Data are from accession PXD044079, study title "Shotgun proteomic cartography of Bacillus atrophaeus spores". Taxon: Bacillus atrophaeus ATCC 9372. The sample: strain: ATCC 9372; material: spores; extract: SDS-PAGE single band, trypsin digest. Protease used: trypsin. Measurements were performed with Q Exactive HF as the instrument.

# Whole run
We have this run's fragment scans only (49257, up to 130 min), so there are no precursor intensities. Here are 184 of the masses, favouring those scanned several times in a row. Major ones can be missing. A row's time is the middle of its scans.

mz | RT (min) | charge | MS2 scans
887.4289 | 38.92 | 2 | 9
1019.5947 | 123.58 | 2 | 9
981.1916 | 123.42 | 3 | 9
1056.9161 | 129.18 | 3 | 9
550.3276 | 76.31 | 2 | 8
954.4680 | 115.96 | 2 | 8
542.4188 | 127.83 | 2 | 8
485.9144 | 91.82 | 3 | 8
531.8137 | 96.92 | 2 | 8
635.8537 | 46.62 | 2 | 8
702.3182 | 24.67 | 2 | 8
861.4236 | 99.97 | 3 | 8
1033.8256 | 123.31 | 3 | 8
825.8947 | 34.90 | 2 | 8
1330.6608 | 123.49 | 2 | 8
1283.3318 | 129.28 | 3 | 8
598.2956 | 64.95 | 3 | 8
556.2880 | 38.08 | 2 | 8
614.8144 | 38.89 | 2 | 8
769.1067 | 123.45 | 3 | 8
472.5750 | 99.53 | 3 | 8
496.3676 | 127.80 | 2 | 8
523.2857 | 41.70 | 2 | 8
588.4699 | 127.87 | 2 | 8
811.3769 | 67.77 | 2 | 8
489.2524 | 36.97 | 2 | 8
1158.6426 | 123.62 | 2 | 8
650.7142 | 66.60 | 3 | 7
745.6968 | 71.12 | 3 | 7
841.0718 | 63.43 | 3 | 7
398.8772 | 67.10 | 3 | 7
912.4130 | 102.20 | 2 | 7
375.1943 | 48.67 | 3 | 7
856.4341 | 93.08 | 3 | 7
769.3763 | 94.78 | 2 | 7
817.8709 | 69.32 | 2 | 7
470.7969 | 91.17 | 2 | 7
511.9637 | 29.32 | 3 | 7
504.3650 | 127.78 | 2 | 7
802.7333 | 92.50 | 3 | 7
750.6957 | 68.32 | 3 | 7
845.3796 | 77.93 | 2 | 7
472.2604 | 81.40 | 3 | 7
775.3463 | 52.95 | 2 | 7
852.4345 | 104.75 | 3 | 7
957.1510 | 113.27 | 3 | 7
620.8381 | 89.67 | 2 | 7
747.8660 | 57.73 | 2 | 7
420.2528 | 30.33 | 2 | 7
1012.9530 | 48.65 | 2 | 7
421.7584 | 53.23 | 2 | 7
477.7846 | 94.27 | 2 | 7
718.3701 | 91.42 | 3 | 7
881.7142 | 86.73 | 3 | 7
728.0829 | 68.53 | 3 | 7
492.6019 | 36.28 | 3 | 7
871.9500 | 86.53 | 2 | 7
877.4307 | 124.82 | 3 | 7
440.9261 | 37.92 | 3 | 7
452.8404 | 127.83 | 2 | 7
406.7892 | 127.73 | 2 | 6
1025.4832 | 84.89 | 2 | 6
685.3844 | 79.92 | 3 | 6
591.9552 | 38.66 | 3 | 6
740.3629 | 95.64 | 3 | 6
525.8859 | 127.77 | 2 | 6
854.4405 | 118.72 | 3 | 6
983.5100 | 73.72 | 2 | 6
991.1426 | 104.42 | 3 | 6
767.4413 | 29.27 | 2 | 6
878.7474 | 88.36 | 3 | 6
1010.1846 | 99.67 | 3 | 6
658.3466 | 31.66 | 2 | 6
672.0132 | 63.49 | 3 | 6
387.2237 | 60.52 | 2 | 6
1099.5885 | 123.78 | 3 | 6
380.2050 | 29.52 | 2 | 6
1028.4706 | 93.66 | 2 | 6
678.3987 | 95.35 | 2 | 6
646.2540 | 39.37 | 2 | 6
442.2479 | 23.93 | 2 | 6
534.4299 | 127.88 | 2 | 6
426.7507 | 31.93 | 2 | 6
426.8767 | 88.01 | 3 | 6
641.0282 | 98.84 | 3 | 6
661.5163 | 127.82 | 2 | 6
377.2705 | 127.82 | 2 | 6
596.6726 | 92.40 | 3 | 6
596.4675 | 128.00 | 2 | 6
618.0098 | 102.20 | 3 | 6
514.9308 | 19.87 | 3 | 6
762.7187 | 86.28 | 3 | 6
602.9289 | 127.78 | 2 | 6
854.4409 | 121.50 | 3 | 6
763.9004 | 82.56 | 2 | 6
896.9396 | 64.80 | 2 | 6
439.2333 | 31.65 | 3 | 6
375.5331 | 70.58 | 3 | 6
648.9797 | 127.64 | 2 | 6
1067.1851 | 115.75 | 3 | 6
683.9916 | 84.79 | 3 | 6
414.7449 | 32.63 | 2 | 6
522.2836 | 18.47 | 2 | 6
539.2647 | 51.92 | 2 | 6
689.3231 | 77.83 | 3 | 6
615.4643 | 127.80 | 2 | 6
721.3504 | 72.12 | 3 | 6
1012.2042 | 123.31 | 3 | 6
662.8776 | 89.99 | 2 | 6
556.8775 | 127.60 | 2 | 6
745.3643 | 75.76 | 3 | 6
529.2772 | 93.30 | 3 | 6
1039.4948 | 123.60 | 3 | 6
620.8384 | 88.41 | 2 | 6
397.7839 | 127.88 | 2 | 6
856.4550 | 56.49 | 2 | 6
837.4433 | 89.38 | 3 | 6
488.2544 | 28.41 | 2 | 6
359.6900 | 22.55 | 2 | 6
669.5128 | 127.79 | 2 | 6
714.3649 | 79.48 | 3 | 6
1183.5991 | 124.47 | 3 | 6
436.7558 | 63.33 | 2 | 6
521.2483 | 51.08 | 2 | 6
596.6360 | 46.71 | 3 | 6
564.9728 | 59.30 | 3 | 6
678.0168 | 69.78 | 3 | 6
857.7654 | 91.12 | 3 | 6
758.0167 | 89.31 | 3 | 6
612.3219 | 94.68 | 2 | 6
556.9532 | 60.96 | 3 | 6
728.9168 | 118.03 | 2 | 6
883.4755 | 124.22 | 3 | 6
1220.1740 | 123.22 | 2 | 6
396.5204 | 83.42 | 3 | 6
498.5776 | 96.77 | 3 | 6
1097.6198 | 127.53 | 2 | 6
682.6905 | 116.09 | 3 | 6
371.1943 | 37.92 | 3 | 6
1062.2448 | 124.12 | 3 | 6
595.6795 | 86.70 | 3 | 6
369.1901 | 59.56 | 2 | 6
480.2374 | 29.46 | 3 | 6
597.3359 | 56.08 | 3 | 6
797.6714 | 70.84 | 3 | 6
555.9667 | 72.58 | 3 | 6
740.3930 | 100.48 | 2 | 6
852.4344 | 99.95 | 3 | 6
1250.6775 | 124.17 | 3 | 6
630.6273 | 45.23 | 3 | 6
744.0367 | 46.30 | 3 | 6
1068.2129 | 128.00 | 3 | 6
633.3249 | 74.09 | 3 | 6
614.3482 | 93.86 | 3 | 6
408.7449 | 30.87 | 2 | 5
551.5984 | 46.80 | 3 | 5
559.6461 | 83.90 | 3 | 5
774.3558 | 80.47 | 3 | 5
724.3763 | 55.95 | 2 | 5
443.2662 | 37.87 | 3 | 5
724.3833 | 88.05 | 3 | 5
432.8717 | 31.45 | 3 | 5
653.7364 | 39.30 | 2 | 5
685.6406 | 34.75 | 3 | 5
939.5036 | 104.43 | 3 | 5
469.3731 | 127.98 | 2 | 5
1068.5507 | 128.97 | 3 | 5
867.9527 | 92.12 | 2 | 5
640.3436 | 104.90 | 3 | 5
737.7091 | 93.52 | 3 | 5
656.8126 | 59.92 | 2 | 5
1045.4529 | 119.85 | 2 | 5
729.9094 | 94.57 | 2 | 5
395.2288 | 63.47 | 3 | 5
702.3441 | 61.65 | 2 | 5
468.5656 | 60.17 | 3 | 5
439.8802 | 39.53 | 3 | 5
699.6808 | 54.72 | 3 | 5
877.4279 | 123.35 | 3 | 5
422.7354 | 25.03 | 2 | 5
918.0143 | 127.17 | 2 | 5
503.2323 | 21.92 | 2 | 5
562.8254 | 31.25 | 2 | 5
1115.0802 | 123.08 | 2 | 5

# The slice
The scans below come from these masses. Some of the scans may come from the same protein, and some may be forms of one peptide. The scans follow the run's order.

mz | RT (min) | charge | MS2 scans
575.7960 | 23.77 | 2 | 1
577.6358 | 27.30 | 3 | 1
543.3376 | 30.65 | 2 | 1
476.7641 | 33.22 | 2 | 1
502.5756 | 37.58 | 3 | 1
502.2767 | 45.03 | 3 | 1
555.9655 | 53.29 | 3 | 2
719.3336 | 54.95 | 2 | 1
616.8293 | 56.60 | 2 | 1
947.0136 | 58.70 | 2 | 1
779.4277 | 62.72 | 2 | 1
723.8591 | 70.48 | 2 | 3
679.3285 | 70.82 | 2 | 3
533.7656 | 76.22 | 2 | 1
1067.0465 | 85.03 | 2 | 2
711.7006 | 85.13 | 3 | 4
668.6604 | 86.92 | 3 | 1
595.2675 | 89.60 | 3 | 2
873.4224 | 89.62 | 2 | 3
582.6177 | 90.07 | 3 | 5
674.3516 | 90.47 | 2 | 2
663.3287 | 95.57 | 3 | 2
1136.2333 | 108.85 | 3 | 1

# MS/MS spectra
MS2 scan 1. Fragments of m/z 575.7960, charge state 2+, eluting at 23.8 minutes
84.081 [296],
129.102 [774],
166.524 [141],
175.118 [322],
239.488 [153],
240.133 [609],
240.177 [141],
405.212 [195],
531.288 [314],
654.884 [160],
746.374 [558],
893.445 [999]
Putative IDs:
- EKFSQEVQR: 99%
Protein: Flotillin-like protein (BATR1942_13320, A0ABM5M099)
Peak assignments:
- Imm-K-17, 84.081
- y1, 175.118
- b2-18, 240.133
- b3, 405.212
- y4, 531.288
- y6, 746.374
- y7, 893.445

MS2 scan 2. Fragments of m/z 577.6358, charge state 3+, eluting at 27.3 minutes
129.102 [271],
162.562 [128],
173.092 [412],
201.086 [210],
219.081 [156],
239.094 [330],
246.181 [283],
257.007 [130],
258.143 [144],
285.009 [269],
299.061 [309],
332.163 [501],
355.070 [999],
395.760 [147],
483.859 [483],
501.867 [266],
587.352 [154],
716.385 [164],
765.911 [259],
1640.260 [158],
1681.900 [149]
Putative IDs:
- AEAEKAKGETEAEVIR: 60%
- none of these: 40%
Protein: Flotillin-like protein (BATR1942_13320, A0ABM5M099), if the peptide is right
Peak assignments:
- a2, 173.092
- b2, 201.086
- y5, 587.352
- y6, 716.385
- y14(2+), 765.911

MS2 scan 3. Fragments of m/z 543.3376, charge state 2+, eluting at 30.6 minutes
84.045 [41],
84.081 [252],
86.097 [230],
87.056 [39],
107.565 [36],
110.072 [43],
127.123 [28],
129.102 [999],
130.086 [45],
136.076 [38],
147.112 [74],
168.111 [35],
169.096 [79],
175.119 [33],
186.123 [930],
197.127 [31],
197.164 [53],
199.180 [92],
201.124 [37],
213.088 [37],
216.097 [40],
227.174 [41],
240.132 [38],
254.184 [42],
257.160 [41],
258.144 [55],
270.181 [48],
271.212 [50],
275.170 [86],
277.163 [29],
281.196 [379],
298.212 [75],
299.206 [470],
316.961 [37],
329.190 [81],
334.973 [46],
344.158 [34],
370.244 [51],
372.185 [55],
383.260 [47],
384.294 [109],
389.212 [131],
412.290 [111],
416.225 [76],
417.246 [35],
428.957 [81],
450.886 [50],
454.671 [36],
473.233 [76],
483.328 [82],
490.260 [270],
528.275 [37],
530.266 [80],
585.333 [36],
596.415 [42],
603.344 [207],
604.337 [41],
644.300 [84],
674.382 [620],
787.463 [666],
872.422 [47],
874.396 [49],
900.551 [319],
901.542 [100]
Putative IDs:
- GKIIAITNQK: 99%
Protein: AAA domain-containing protein (BATR1942_18565, A0ABN3ZGC7)
Peak assignments:
- Imm-Q-17, 84.045
- Imm-K-17, 84.081
- Imm-L/I, 86.097
- Imm-N, 87.056
- y1-18, 129.102
- y1-17, 130.086
- y1, 147.112
- b2-18, 168.111
- b2-17, 169.096
- b2, 186.123
- internal II-28, 199.180
- internal TN, 216.097
- internal II, 227.174
- y2-18, 257.160
- y2-17, 258.144
- a3, 271.212
- y2, 275.170
- b3-18, 281.196
- internal IIA, 298.212
- b3, 299.206
- internal TNQ, 344.158
- y3-17, 372.185
- a4, 384.294
- y3, 389.212
- b4, 412.290
- y4-17, 473.233
- b5, 483.328
- y4, 490.260
- y5-18, 585.333
- b6, 596.415
- y5, 603.344
- y6, 674.382
- y7, 787.463
- y8, 900.551
Probably mixed in: VKNSQMADLNNSPGR/3 at m/z 544.27, with y1 175.119, y3 329.190, y4 416.225, y5 530.266, y8 872.422

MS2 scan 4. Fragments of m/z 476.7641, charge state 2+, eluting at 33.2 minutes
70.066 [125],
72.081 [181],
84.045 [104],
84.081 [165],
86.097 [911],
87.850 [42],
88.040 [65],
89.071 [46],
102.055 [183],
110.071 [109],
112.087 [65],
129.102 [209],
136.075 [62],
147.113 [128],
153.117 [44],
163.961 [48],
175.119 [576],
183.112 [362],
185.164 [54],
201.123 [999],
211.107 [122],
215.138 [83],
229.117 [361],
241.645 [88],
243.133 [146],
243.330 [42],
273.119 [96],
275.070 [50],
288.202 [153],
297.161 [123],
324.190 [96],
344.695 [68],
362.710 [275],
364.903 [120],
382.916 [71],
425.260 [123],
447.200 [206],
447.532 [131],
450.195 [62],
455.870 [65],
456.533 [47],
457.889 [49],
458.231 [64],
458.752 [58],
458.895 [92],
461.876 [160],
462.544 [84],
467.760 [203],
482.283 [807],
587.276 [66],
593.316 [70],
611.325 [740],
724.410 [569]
Putative IDs:
- EVLEGHLR: 99%
Protein: Flotillin-like protein (BATR1942_13320, A0ABM5M099)
Peak assignments:
- Imm-V, 72.081
- Imm-E-18, 84.045
- Imm-L/I, 86.097
- a1, 102.055
- Imm-H, 110.071
- Imm-R-17, 112.087
- y1, 175.119
- a2, 201.123
- b2-18, 211.107
- internal LE-28, 215.138
- b2, 229.117
- y4(2+), 241.645
- internal LE, 243.133
- y2, 288.202
- y5-18(2+), 297.161
- b3-18, 324.190
- y6(2+), 362.710
- y3, 425.260
- p-18(2+), 467.760
- y4, 482.283
- y5-18, 593.316
- y5, 611.325
- y6, 724.410

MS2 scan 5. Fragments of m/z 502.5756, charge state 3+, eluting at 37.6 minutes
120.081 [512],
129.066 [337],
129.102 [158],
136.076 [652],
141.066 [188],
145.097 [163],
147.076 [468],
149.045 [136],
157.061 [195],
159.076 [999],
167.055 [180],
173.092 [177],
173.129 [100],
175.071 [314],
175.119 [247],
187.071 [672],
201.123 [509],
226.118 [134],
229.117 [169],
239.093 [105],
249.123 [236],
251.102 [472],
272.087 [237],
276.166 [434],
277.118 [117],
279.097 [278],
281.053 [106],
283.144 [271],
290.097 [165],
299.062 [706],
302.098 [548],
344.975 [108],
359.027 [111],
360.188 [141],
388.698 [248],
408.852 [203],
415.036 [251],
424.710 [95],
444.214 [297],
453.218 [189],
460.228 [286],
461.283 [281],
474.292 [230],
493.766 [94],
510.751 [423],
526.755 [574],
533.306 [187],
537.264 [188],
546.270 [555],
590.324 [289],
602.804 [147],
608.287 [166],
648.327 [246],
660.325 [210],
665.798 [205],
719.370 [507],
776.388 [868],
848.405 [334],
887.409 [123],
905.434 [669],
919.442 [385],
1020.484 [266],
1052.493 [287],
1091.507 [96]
Putative IDs:
- DADIATAEADKETR: 99%
Protein: Flotillin-like protein (BATR1942_13320, A0ABM5M099)
Peak assignments:
- a2, 159.076
- y1, 175.119
- b2, 187.071
- y2, 276.166
- b3, 302.098
- y6(2+), 360.188
- y7(2+), 424.710
- y8(2+), 460.228
- y9(2+), 510.751
- y4, 533.306
- y10-18(2+), 537.264
- y10(2+), 546.270
- y11(2+), 602.804
- y5, 648.327
- y12(2+), 660.325
- y6, 719.370
- y7, 848.405
- y8, 919.442
- y9, 1020.484
Probably mixed in: SSDYFEGEEGKTR/3 at m/z 502.22, with b2 175.071, b3 290.097, y4 461.283, y5 590.324, y7 776.388, y8 905.434, y9 1052.493

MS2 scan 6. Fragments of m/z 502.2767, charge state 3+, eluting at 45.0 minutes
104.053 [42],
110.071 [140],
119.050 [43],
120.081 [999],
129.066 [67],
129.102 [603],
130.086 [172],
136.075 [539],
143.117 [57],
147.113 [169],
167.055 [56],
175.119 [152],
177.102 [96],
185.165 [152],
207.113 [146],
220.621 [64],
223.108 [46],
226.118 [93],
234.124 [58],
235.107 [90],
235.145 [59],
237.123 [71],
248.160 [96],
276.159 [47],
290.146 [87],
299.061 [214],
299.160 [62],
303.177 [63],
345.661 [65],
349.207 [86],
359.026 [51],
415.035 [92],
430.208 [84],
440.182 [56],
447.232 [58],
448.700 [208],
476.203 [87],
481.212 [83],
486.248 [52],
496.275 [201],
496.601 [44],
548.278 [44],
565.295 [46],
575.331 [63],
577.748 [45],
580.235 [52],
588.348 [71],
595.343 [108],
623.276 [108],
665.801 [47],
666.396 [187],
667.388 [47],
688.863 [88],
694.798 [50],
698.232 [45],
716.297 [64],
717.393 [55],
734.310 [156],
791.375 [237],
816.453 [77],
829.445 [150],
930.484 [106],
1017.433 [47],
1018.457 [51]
Putative IDs:
- KGFNKTYAVFTTK: 99%
Protein: Processing protease (BATR1942_06235, A0ABM5LWW2)
Peak assignments:
- Imm-F, 120.081
- y1-18, 129.102
- y1-17, 130.086
- Imm-Y, 136.075
- y1, 147.113
- y2, 248.160
- y3, 349.207
- b4-17, 430.208
- b4, 447.232
- y4, 496.275
- p-17(3+), 496.601
- b5, 575.331
- y5, 595.343
- y12(2+), 688.863
- y7, 829.445
- y8, 930.484

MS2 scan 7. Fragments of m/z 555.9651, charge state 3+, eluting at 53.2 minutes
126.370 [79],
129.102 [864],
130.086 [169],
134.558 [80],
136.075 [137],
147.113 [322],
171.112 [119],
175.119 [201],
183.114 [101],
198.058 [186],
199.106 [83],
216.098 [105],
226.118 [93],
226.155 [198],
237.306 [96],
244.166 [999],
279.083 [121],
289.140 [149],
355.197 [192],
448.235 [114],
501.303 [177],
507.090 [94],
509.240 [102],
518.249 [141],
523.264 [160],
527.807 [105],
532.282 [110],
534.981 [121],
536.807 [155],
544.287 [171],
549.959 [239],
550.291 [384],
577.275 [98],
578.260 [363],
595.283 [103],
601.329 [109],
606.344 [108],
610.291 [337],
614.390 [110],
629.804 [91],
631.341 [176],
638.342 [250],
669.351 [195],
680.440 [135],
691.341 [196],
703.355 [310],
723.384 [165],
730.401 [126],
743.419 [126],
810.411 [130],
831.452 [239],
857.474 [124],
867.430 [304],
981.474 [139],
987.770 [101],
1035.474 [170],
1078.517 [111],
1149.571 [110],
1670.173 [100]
Putative IDs:
- QSIHELTNELKEPK: 99%
Protein: Flotillin-like protein (BATR1942_13320, A0ABM5M099)
Peak assignments:
- y1-18, 129.102
- y1-17, 130.086
- y1, 147.113
- b2, 216.098
- y2-18, 226.155
- y2, 244.166
- b5-18(2+), 289.140
- y3-18, 355.197
- b4-18, 448.235
- y4, 501.303
- p-18(3+), 549.959
- p-17(3+), 550.291
- b5-18, 577.275
- b5-17, 578.260
- b5, 595.283
- y5, 614.390
- b11-18(2+), 638.342
- y11(2+), 669.351
- b6-17, 691.341
- b12-17(2+), 703.355
- y7, 857.474
- b9-17, 1035.474

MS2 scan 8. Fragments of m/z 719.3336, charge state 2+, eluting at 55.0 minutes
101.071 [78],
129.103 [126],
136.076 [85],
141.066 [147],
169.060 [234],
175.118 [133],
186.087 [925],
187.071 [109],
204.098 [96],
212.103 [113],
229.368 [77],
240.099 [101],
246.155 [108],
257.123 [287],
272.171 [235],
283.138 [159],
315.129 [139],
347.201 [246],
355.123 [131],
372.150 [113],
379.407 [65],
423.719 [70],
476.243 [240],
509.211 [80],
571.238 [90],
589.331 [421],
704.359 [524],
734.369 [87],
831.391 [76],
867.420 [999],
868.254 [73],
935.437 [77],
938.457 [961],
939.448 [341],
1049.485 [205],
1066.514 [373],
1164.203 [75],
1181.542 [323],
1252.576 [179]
Putative IDs:
- ANADQAYDLETAR: 99%
Protein: Flotillin-like protein (BATR1942_13320, A0ABM5M099)
Peak assignments:
- Imm-Q, 101.071
- Imm-Y, 136.076
- b2-17, 169.060
- y1, 175.118
- b2, 186.087
- internal AD, 187.071
- b3-17, 240.099
- y2, 246.155
- b3, 257.123
- internal ADQ, 315.129
- y3, 347.201
- b4-17, 355.123
- b4, 372.150
- y4, 476.243
- b6, 571.238
- y5, 589.331
- y6, 704.359
- y7, 867.420
- y8, 938.457
- y9-17, 1049.485
- y9, 1066.514
- y10, 1181.542
- y11, 1252.576

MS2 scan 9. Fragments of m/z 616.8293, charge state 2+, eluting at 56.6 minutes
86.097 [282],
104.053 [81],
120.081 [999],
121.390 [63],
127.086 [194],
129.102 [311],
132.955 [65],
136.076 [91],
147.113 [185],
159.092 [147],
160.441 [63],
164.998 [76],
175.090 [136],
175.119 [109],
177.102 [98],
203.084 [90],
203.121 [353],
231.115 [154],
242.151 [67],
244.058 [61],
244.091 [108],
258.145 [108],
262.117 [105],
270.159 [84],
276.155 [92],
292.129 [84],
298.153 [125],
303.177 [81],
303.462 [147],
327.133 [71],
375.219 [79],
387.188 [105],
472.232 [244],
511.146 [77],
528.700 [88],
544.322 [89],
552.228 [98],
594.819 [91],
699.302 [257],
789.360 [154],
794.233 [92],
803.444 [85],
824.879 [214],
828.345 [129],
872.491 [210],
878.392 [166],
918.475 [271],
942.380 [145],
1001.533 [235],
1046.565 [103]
Putative IDs:
- WKDSVLEVEK: 99%
Protein: Endonuclease III (nth, A0ABM5LY81)
Peak assignments:
- Imm-L/I, 86.097
- y1-18, 129.102
- y1, 147.113
- Imm-W, 159.092
- y2-18, 258.145
- y2, 276.155
- b2-17, 298.153
- y3, 375.219
- y7, 803.444
- y8, 918.475
- y9, 1046.565
Probably mixed in: SGFNEFM(ox)EEK/2 at m/z 617.26, with b3 292.129, y4 552.228, y5 699.302, y6 828.345, y7 942.380

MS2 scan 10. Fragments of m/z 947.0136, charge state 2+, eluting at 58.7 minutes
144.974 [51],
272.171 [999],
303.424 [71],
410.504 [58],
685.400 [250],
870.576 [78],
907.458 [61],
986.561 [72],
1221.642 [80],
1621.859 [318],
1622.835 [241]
Putative IDs:
- LSEAPSHGKPIILYDPR: 60%
- none of these: 40%
Protein: AAA domain-containing protein (BATR1942_18565, A0ABN3ZGC7), if the peptide is right
Peak assignments:
- y2, 272.171
- b9, 907.458
- y8, 986.561
- b15, 1621.859

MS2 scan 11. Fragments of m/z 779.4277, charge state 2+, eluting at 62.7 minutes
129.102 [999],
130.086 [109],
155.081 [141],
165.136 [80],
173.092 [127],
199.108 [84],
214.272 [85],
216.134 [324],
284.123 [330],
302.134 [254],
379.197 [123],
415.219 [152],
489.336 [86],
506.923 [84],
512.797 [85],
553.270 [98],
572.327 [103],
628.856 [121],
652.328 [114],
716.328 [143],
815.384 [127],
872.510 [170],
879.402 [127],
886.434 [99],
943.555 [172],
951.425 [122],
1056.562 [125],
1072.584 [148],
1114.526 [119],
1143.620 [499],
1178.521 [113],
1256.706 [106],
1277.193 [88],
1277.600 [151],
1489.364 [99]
Putative IDs:
- ATEIAEAEKLNQLK: 99%
Protein: Flotillin-like protein (BATR1942_13320, A0ABM5M099)
Peak assignments:
- y1-18, 129.102
- y1-17, 130.086
- b2-18, 155.081
- b2, 173.092
- b3-18, 284.123
- b3, 302.134
- b4, 415.219
- y10(2+), 572.327
- y11(2+), 628.856
- b8, 815.384
- y7, 872.510
- y8, 943.555
- b10, 1056.562
- y9, 1072.584
- y10, 1143.620
- y11, 1256.706

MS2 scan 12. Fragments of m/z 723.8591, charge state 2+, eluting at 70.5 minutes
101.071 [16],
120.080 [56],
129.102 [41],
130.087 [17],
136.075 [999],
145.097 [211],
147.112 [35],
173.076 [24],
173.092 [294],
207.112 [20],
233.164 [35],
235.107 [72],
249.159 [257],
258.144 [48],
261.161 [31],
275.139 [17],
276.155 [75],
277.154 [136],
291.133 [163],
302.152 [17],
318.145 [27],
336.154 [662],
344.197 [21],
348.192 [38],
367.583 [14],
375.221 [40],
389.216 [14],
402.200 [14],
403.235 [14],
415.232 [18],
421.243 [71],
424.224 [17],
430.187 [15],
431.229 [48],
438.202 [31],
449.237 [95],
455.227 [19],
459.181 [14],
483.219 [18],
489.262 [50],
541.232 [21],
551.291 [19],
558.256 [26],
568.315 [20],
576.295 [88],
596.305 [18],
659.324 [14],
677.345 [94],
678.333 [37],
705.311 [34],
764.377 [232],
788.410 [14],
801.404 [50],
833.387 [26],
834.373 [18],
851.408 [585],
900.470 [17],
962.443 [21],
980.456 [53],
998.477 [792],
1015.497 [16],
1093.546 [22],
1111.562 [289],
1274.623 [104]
Putative IDs:
- TAYLFSSTSNVEK: 99%
Protein: Processing protease (BATR1942_06235, A0ABM5LWW2)
Peak assignments:
- Imm-F, 120.080
- y1-18, 129.102
- y1-17, 130.087
- Imm-Y, 136.075
- a2, 145.097
- y1, 147.112
- b2, 173.092
- internal AY-28, 207.112
- internal LF-28, 233.164
- internal AY, 235.107
- internal YL-28, 249.159
- y2-18, 258.144
- internal LF, 261.161
- y2, 276.155
- internal YL, 277.154
- b3-18, 318.145
- b3, 336.154
- internal AYL, 348.192
- y3, 375.221
- internal TSNV, 402.200
- a4, 421.243
- internal YLF, 424.224
- b4-18, 431.229
- b4, 449.237
- y4, 489.262
- a5, 568.315
- y5, 576.295
- b5, 596.305
- y6, 677.345
- y7, 764.377
- y8, 851.408
- y9-18, 980.456
- y9, 998.477
- y10-18, 1093.546
- y10, 1111.562
- y11, 1274.623

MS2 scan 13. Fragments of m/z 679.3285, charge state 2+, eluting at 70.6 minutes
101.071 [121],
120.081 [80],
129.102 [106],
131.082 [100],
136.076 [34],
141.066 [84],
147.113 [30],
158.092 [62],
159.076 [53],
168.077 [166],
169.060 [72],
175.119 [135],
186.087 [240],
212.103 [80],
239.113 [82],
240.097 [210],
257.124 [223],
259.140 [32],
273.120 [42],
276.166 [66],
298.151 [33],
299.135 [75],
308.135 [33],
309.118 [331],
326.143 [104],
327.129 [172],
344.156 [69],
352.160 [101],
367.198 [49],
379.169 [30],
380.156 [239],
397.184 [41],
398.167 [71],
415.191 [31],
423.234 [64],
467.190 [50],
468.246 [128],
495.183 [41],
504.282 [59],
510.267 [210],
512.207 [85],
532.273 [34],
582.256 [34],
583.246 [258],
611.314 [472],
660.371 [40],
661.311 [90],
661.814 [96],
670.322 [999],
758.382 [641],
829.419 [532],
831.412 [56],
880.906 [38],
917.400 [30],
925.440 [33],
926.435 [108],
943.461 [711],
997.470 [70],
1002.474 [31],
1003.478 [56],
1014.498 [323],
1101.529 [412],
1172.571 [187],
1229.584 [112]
Putative IDs:
- QGASANAFTSFTR: 99%
Protein: Processing protease (BATR1942_06235, A0ABM5LWW2)
Peak assignments:
- a1, 101.071
- Imm-F, 120.081
- internal AS-28, 131.082
- internal AS-18, 141.066
- a2, 158.092
- internal AS, 159.076
- b2-18, 168.077
- b2-17, 169.060
- y1, 175.119
- b2, 186.087
- b3-18, 239.113
- b3-17, 240.097
- b3, 257.124
- y2-17, 259.140
- internal SAN, 273.120
- y2, 276.166
- b4-18, 326.143
- b4-17, 327.129
- b4, 344.156
- b5-18, 397.184
- b5-17, 398.167
- b5, 415.191
- y3, 423.234
- y4, 510.267
- b6-17, 512.207
- b7-18, 582.256
- b7-17, 583.246
- y5, 611.314
- p-18(2+), 670.322
- y6, 758.382
- y7, 829.419
- y8-17, 926.435
- y8, 943.461
- y9-17, 997.470
- y9, 1014.498
- y10, 1101.529
- y11, 1172.571
- y12, 1229.584

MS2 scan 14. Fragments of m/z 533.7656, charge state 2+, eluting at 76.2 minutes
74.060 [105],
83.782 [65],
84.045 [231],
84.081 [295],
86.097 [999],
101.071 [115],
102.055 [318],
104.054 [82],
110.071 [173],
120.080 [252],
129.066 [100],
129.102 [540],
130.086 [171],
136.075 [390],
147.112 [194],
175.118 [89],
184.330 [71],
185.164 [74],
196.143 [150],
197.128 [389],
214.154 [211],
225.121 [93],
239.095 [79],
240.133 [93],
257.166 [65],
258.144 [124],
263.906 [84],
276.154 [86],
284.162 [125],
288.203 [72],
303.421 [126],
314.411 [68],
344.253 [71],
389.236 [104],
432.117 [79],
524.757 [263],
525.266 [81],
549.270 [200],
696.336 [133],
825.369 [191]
Putative IDs:
- QIEFC(cam)LEK: 99%
Protein: Endonuclease III (nth, A0ABM5LY81)
Peak assignments:
- Imm-E-18, 84.045
- Imm-K-17, 84.081
- Imm-L/I, 86.097
- a1, 101.071
- Imm-E, 102.055
- Imm-F, 120.080
- y1-18, 129.102
- y1-17, 130.086
- y1, 147.112
- a2, 214.154
- b2-17, 225.121
- y2-18, 258.144
- y2, 276.154
- y3, 389.236
- p-18(2+), 524.757
- y4, 549.270
- y5, 696.336
- y6, 825.369

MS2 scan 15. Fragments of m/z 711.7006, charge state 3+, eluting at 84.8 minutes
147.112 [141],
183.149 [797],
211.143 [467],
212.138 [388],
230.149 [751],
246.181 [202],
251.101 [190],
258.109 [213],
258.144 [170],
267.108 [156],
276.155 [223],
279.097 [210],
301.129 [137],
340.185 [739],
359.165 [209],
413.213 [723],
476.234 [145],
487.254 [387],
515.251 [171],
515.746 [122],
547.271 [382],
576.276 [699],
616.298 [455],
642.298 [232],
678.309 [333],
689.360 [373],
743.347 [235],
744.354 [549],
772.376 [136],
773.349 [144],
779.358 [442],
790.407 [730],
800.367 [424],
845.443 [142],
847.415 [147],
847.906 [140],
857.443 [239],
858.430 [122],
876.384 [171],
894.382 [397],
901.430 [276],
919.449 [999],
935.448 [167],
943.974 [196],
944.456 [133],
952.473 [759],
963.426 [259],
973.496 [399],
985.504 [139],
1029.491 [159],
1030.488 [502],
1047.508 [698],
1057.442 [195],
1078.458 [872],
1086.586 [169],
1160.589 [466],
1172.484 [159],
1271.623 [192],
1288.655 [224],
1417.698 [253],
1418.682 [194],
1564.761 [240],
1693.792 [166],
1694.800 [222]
Putative IDs:
- TKPIEFEQLQETLYHEK: 99%
Protein: Processing protease (BATR1942_06235, A0ABM5LWW2)
Peak assignments:
- y1, 147.112
- internal PI-28, 183.149
- internal PI, 211.143
- b2-18, 212.138
- b2, 230.149
- internal EQ, 258.109
- y2-18, 258.144
- internal HE, 267.108
- y2, 276.155
- internal YH, 301.129
- internal PIE, 340.185
- y3, 413.213
- b8(2+), 487.254
- y8-18(2+), 515.251
- y8-17(2+), 515.746
- y4, 576.276
- internal PIEFE, 616.298
- y5, 689.360
- internal PIEFEQ, 744.354
- y6, 790.407
- b7, 845.443
- y7, 919.449
- y15(2+), 952.473
- b8, 973.496
- y8-18, 1029.491
- y8-17, 1030.488
- y8, 1047.508
- b9, 1086.586
- y9, 1160.589
- y10-17, 1271.623
- y10, 1288.655
- y11, 1417.698
- y12, 1564.761
- y13, 1693.792
- y13 13C, 1694.800
Probably mixed in: SDRPWTGYDYDTMADDVK/3 at m/z 712.31, with y2 246.181, b3 359.165, y4 476.234, y5 547.271, b5 642.298, y6 678.309, b6 743.347, y7 779.358, b7 800.367, y8 894.382, b8 963.426, y9 1057.442, b9 1078.458

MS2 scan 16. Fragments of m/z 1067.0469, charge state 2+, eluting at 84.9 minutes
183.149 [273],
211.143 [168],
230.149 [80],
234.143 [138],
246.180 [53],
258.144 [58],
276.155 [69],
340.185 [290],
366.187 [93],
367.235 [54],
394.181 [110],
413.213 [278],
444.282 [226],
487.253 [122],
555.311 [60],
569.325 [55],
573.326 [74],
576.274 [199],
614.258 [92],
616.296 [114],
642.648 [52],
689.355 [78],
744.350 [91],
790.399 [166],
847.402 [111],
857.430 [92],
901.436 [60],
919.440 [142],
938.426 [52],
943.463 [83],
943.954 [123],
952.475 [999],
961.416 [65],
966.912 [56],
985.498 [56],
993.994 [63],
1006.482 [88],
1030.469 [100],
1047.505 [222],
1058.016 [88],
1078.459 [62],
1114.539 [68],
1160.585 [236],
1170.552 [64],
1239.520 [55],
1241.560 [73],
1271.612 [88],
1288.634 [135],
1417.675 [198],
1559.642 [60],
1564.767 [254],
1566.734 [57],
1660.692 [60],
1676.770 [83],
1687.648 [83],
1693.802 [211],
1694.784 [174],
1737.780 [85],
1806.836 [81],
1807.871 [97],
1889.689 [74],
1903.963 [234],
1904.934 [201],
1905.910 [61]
The same neutral mass as scan 15, at another charge and at about the same time. Shared peaks include that scan's y7, y8, y9, y10, y11, y12, y13 and y15(2+).
Putative IDs:
- TKPIEFEQLQETLYHEK: 99%
Protein: Processing protease (BATR1942_06235, A0ABM5LWW2)
Peak assignments:
- internal PI-28, 183.149
- internal PI, 211.143
- b2, 230.149
- y2-18, 258.144
- y2, 276.155
- internal PIE, 340.185
- y3, 413.213
- b8(2+), 487.253
- b5, 569.325
- y4, 576.274
- internal PIEFE, 616.296
- y5, 689.355
- internal PIEFEQ, 744.350
- y6, 790.399
- y13(2+), 847.402
- y7-18, 901.436
- y7, 919.440
- y15-18(2+), 943.463
- y15-17(2+), 943.954
- y15(2+), 952.475
- b16-17(2+), 985.498
- b16(2+), 993.994
- y8-17, 1030.469
- y8, 1047.505
- p-18(2+), 1058.016
- y9, 1160.585
- y10-17, 1271.612
- y10, 1288.634
- y11, 1417.675
- y12, 1564.767
- y13-17, 1676.770
- y13, 1693.802
- y15, 1903.963

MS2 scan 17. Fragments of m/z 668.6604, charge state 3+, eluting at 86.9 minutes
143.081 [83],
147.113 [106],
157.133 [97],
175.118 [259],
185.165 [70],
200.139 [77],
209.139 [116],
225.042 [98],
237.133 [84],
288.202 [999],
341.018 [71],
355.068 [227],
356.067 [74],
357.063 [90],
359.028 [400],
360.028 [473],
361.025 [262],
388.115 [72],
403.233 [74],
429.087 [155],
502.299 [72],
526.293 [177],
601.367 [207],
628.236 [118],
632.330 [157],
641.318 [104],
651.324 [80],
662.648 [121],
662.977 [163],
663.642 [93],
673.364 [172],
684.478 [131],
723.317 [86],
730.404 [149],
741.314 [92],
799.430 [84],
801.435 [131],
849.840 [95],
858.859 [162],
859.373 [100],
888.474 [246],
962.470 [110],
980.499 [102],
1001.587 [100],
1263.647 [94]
Putative IDs:
- EEM(ox)VHVPDGIAHFLEHK: 90%
Protein: Processing protease (BATR1942_06235, A0ABM5LWW2)
Peak assignments:
- y1, 147.113
- b3-18, 388.115
- y4, 526.293
- y11(2+), 632.330
- p-18(3+), 662.648
- p-17(3+), 662.977
- y5, 673.364
- b6-18, 723.317
- b6, 741.314
- y11, 1263.647

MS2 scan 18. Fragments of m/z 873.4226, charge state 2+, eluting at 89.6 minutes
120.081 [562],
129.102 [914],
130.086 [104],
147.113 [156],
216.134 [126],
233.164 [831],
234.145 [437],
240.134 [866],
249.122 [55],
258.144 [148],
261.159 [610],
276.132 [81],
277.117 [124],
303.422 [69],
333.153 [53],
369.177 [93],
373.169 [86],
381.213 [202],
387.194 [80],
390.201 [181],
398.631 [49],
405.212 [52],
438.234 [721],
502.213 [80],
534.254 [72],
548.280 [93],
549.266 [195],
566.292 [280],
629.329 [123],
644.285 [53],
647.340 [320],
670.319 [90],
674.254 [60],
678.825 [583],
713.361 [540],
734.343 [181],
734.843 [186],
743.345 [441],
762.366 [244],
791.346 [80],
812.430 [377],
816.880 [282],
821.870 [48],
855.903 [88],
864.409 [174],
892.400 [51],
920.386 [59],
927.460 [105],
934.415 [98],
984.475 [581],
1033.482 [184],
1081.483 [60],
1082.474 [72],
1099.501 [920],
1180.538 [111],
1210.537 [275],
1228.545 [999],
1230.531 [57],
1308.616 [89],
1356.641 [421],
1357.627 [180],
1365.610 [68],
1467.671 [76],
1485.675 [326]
Putative IDs:
- LFEKEDGDVFQGFSK: 99%
Protein: Processing protease (BATR1942_06235, A0ABM5LWW2)
Peak assignments:
- Imm-F, 120.081
- y1-18, 129.102
- y1-17, 130.086
- y1, 147.113
- y2-18, 216.134
- a2, 233.164
- y2, 234.145
- internal EK-18, 240.134
- internal FE-28, 249.122
- internal EK, 258.144
- b2, 261.159
- internal FQ, 276.132
- internal FE, 277.117
- internal FQG, 333.153
- internal KED, 373.169
- y3, 381.213
- b3, 390.201
- internal FEK, 405.212
- y4, 438.234
- internal EKED, 502.213
- internal FEKE, 534.254
- y5-18, 548.280
- y5-17, 549.266
- y5, 566.292
- b5-18, 629.329
- b5, 647.340
- y12(2+), 678.825
- y6, 713.361
- y13-18(2+), 734.343
- y13-18(2+) 13C, 734.843
- y13(2+), 743.345
- b6, 762.366
- y7, 812.430
- y14(2+), 816.880
- p-18(2+), 864.409
- y8, 927.460
- b8, 934.415
- y9, 984.475
- b9, 1033.482
- y10-18, 1081.483
- y10-17, 1082.474
- y10, 1099.501
- y11-18, 1210.537
- y11, 1228.545
- b11, 1308.616
- y12, 1356.641
- y13-18, 1467.671
- y13, 1485.675

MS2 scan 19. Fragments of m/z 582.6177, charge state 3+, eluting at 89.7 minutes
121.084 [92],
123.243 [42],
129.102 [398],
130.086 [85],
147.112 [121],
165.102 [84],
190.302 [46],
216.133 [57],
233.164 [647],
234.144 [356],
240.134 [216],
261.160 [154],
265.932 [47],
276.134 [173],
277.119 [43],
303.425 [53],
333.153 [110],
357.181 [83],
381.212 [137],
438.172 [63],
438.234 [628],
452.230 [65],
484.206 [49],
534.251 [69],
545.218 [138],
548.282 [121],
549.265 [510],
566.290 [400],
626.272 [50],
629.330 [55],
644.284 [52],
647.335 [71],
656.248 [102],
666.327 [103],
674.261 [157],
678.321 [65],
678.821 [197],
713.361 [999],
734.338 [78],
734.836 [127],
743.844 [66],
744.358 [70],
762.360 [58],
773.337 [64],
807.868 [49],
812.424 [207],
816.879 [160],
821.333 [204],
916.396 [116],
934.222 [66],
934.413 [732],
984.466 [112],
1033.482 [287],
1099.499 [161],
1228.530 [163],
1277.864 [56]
The same neutral mass as scan 18, at another charge and at about the same time. The peaks in common include scan 18's y5, y6, y7, y9, y10, y11, y12(2+) and y14(2+).
Putative IDs:
- LFEKEDGDVFQGFSK: 99%
Protein: Processing protease (BATR1942_06235, A0ABM5LWW2)
Peak assignments:
- y1-18, 129.102
- y1-17, 130.086
- y1, 147.112
- y2-18, 216.133
- a2, 233.164
- y2, 234.144
- b2, 261.160
- internal FQ, 276.134
- internal FE, 277.119
- internal FQG, 333.153
- y6(2+), 357.181
- y3, 381.212
- y4, 438.234
- internal FEKE, 534.251
- y5-18, 548.282
- y5-17, 549.265
- y5, 566.290
- b5-18, 629.330
- b5, 647.335
- y12(2+), 678.821
- y6, 713.361
- y13-18(2+), 734.338
- y13-17(2+), 734.836
- b6-18, 744.358
- b6, 762.360
- y14-18(2+), 807.868
- y7, 812.424
- y14(2+), 816.879
- b8-18, 916.396
- b8, 934.413
- y9, 984.466
- b9, 1033.482
- y10, 1099.499
- y11, 1228.530

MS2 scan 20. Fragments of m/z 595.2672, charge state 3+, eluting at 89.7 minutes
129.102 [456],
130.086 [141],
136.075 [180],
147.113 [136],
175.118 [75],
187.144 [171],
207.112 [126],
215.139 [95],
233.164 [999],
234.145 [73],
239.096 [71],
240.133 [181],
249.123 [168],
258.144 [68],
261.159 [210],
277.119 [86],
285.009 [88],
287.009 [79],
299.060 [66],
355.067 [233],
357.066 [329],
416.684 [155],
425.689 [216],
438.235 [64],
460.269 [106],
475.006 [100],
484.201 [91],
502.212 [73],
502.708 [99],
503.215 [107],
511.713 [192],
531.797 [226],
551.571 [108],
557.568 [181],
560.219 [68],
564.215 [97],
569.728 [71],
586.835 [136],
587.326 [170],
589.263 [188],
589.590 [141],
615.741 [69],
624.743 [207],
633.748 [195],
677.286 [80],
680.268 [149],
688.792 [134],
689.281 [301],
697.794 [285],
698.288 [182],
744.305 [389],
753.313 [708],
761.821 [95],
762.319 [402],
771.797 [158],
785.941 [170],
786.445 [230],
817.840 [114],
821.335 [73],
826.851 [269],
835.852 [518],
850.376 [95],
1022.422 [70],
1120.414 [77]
Putative IDs: no peptide assigned

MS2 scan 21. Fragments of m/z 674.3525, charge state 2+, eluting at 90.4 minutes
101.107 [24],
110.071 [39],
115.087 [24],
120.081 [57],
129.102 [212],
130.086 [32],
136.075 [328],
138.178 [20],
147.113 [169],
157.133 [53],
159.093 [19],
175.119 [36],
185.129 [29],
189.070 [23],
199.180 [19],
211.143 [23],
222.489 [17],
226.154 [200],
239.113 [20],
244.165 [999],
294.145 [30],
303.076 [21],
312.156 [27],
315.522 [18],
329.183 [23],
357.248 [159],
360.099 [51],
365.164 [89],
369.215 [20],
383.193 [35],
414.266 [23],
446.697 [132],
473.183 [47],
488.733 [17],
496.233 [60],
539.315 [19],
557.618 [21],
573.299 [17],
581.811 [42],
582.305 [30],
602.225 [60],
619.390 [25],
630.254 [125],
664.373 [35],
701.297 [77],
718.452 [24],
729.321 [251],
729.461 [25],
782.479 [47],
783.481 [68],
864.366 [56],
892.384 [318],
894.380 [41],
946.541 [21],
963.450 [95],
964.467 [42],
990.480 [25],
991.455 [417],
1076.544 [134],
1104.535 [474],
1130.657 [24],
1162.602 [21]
Putative IDs:
- M(ox)SNGLE(-h2o)VYVLPK: 50%
- M(ox)S(-h2o)NGLEVYVLPK: 40%
- none of these: 10%
Protein: Processing protease (BATR1942_06235, A0ABM5LWW2)
Peak assignments for the leading candidate:
- Imm-K, 101.107
- y1-18, 129.102
- y1-17, 130.086
- Imm-Y, 136.075
- y1, 147.113
- internal LP, 211.143
- y2-18, 226.154
- y2, 244.165
- y3, 357.248
- b6, 630.254
- y6, 718.452
- b7, 729.321
- b8, 892.384
- b9, 991.455
- a10, 1076.544
- b10, 1104.535

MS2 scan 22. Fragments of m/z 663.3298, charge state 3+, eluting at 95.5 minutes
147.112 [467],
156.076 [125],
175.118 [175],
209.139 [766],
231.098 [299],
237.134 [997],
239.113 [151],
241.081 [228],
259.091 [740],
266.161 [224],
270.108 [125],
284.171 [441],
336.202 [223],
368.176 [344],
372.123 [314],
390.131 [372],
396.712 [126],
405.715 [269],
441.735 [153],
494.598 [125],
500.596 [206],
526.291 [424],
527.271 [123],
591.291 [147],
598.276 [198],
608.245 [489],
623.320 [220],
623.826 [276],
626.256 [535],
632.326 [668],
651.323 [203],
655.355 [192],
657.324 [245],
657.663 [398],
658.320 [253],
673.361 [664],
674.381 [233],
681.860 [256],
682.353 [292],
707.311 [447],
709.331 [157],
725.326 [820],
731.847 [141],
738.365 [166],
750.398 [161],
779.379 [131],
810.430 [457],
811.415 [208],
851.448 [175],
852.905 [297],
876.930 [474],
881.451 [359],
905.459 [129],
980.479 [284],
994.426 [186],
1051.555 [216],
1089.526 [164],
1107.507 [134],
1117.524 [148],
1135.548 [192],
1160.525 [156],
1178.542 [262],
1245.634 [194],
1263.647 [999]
Relative to scan 17, this peptide measures about 15.99 Da lighter. Shared peaks include that scan's y1, y4, y5, y11 and y11(2+). Moved by the same mass: scan 17's b6 to 725.326.
Putative IDs:
- EEMVHVPDGIAHFLEHK: 99%
Protein: Processing protease (BATR1942_06235, A0ABM5LWW2)
Peak assignments:
- y1, 147.112
- internal VH-28, 209.139
- a2, 231.098
- internal VH, 237.134
- b2-18, 241.081
- b2, 259.091
- y2-18, 266.161
- internal PDG, 270.108
- y2, 284.171
- internal VHV, 336.202
- internal MVH, 368.176
- b3-18, 372.123
- b3, 390.131
- y6-18(2+), 396.712
- y6(2+), 405.715
- y4, 526.291
- internal PDGIAH, 591.291
- b5-18, 608.245
- y11-18(2+), 623.320
- y11-18(2+) 13C, 623.826
- b5, 626.256
- y11(2+), 632.326
- y5-18, 655.355
- p-18(3+), 657.324
- p-18(3+) 13C, 657.663
- y5, 673.361
- y12(2+), 681.860
- b6-18, 707.311
- b6, 725.326
- b13(2+), 731.847
- y13(2+), 750.398
- b14-18(2+), 779.379
- y6, 810.430
- b15(2+), 852.905
- y7, 881.451
- b9, 994.426
- y9, 1051.555
- b10, 1107.507
- b11-18, 1160.525
- b11, 1178.542
- y11-18, 1245.634
- y11, 1263.647

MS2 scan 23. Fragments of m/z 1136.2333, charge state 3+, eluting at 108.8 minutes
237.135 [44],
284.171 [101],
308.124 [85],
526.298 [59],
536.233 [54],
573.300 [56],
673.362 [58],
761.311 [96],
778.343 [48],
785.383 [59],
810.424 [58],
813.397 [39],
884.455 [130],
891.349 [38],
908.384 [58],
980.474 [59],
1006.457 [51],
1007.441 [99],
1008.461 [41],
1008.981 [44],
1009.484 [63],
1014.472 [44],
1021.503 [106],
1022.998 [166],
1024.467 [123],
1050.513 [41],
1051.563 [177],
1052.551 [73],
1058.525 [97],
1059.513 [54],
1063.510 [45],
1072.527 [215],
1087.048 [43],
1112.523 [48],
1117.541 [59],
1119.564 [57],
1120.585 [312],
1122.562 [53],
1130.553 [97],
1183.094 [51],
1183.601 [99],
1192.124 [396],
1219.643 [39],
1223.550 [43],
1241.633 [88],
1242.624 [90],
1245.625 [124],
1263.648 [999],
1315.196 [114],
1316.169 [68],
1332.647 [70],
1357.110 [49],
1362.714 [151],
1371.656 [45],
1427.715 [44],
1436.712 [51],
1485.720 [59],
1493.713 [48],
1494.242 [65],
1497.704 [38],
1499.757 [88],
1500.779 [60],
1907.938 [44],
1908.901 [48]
Relative to scan 22, the neutral mass is about 1418.71 Da heavier. Recurring here: scan 22's y2, y4, y5, y6, y9 and y11.
Putative IDs:
- YGSIDNQFVPLGKEEMVHVPDGIAHFLEHK: 99%
Protein: Processing protease (BATR1942_06235, A0ABM5LWW2)
Peak assignments:
- internal VH, 237.135
- y2, 284.171
- b3, 308.124
- y4, 526.298
- b5, 536.233
- y5, 673.362
- b7-17, 761.311
- b7, 778.343
- y6, 810.424
- b8-17, 908.384
- b9-18, 1006.457
- b9-17, 1007.441
- b18-17(2+), 1014.472
- b18(2+), 1022.998
- b9, 1024.467
- y9, 1051.563
- y18(2+), 1058.525
- b19-18(2+), 1063.510
- b19(2+), 1072.527
- y19(2+), 1087.048
- b20-17(2+), 1112.523
- p-17(3+), 1130.553
- y21-18(2+), 1183.094
- y21-17(2+), 1183.601
- y21(2+), 1192.124
- y22(2+), 1241.633
- y11-18, 1245.625
- y11, 1263.648
- y23(2+), 1315.196
- y12, 1362.714
- y25-17(2+), 1427.715
- y13, 1499.757
- b17, 1907.938

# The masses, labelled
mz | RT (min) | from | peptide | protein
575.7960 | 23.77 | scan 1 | EKFSQEVQR | Flotillin-like protein (A0ABM5M099)
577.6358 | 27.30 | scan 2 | AEAEKAKGETEAEVIR (uncertain) | Flotillin-like protein (A0ABM5M099), if the peptide is right
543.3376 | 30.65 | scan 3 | GKIIAITNQK | AAA domain-containing protein (A0ABN3ZGC7)
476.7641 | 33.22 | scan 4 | EVLEGHLR | Flotillin-like protein (A0ABM5M099)
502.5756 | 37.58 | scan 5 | DADIATAEADKETR | Flotillin-like protein (A0ABM5M099)
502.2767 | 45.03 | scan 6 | KGFNKTYAVFTTK | Processing protease (A0ABM5LWW2)
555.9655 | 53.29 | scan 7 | QSIHELTNELKEPK | Flotillin-like protein (A0ABM5M099)
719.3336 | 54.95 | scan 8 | ANADQAYDLETAR | Flotillin-like protein (A0ABM5M099)
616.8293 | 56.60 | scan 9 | WKDSVLEVEK | nth
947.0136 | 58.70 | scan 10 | LSEAPSHGKPIILYDPR (uncertain) | AAA domain-containing protein (A0ABN3ZGC7), if the peptide is right
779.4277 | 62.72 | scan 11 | ATEIAEAEKLNQLK | Flotillin-like protein (A0ABM5M099)
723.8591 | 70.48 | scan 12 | TAYLFSSTSNVEK | Processing protease (A0ABM5LWW2)
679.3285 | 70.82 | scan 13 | QGASANAFTSFTR | Processing protease (A0ABM5LWW2)
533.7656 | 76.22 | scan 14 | QIEFC(cam)LEK | nth
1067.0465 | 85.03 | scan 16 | TKPIEFEQLQETLYHEK | Processing protease (A0ABM5LWW2)
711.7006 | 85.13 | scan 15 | TKPIEFEQLQETLYHEK | Processing protease (A0ABM5LWW2)
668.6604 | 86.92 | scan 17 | EEM(ox)VHVPDGIAHFLEHK | Processing protease (A0ABM5LWW2)
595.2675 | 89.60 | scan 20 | unlabelled | -
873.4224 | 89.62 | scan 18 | LFEKEDGDVFQGFSK | Processing protease (A0ABM5LWW2)
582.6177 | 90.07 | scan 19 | LFEKEDGDVFQGFSK | Processing protease (A0ABM5LWW2)
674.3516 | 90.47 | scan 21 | M(ox)SNGLE(-h2o)VYVLPK (site uncertain) | Processing protease (A0ABM5LWW2)
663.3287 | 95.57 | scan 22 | EEMVHVPDGIAHFLEHK | Processing protease (A0ABM5LWW2)
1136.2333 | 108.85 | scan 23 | YGSIDNQFVPLGKEEMVHVPDGIAHFLEHK | Processing protease (A0ABM5LWW2)

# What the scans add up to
- Scans 1, 4, 5, 7, 8 and 11: 6 peptides of Flotillin-like protein (BATR1942_13320, A0ABM5M099). These scans cover residues 137-144, 160-168, 210-223, 241-254, 267-279 and 490-503 of its 516 residues. Scan 2 may belong here too.
- Scans 6, 12, 13, 15, 16, 17, 18, 19, 21, 22 and 23: 8 peptides of Processing protease (BATR1942_06235, A0ABM5LWW2). These scans cover residues 2-114 of its 428 residues.
- Scans 9 and 14: 2 peptides of Endonuclease III (nth, A0ABM5LY81). These scans cover residues 6-13 and 154-163 of its 219 residues.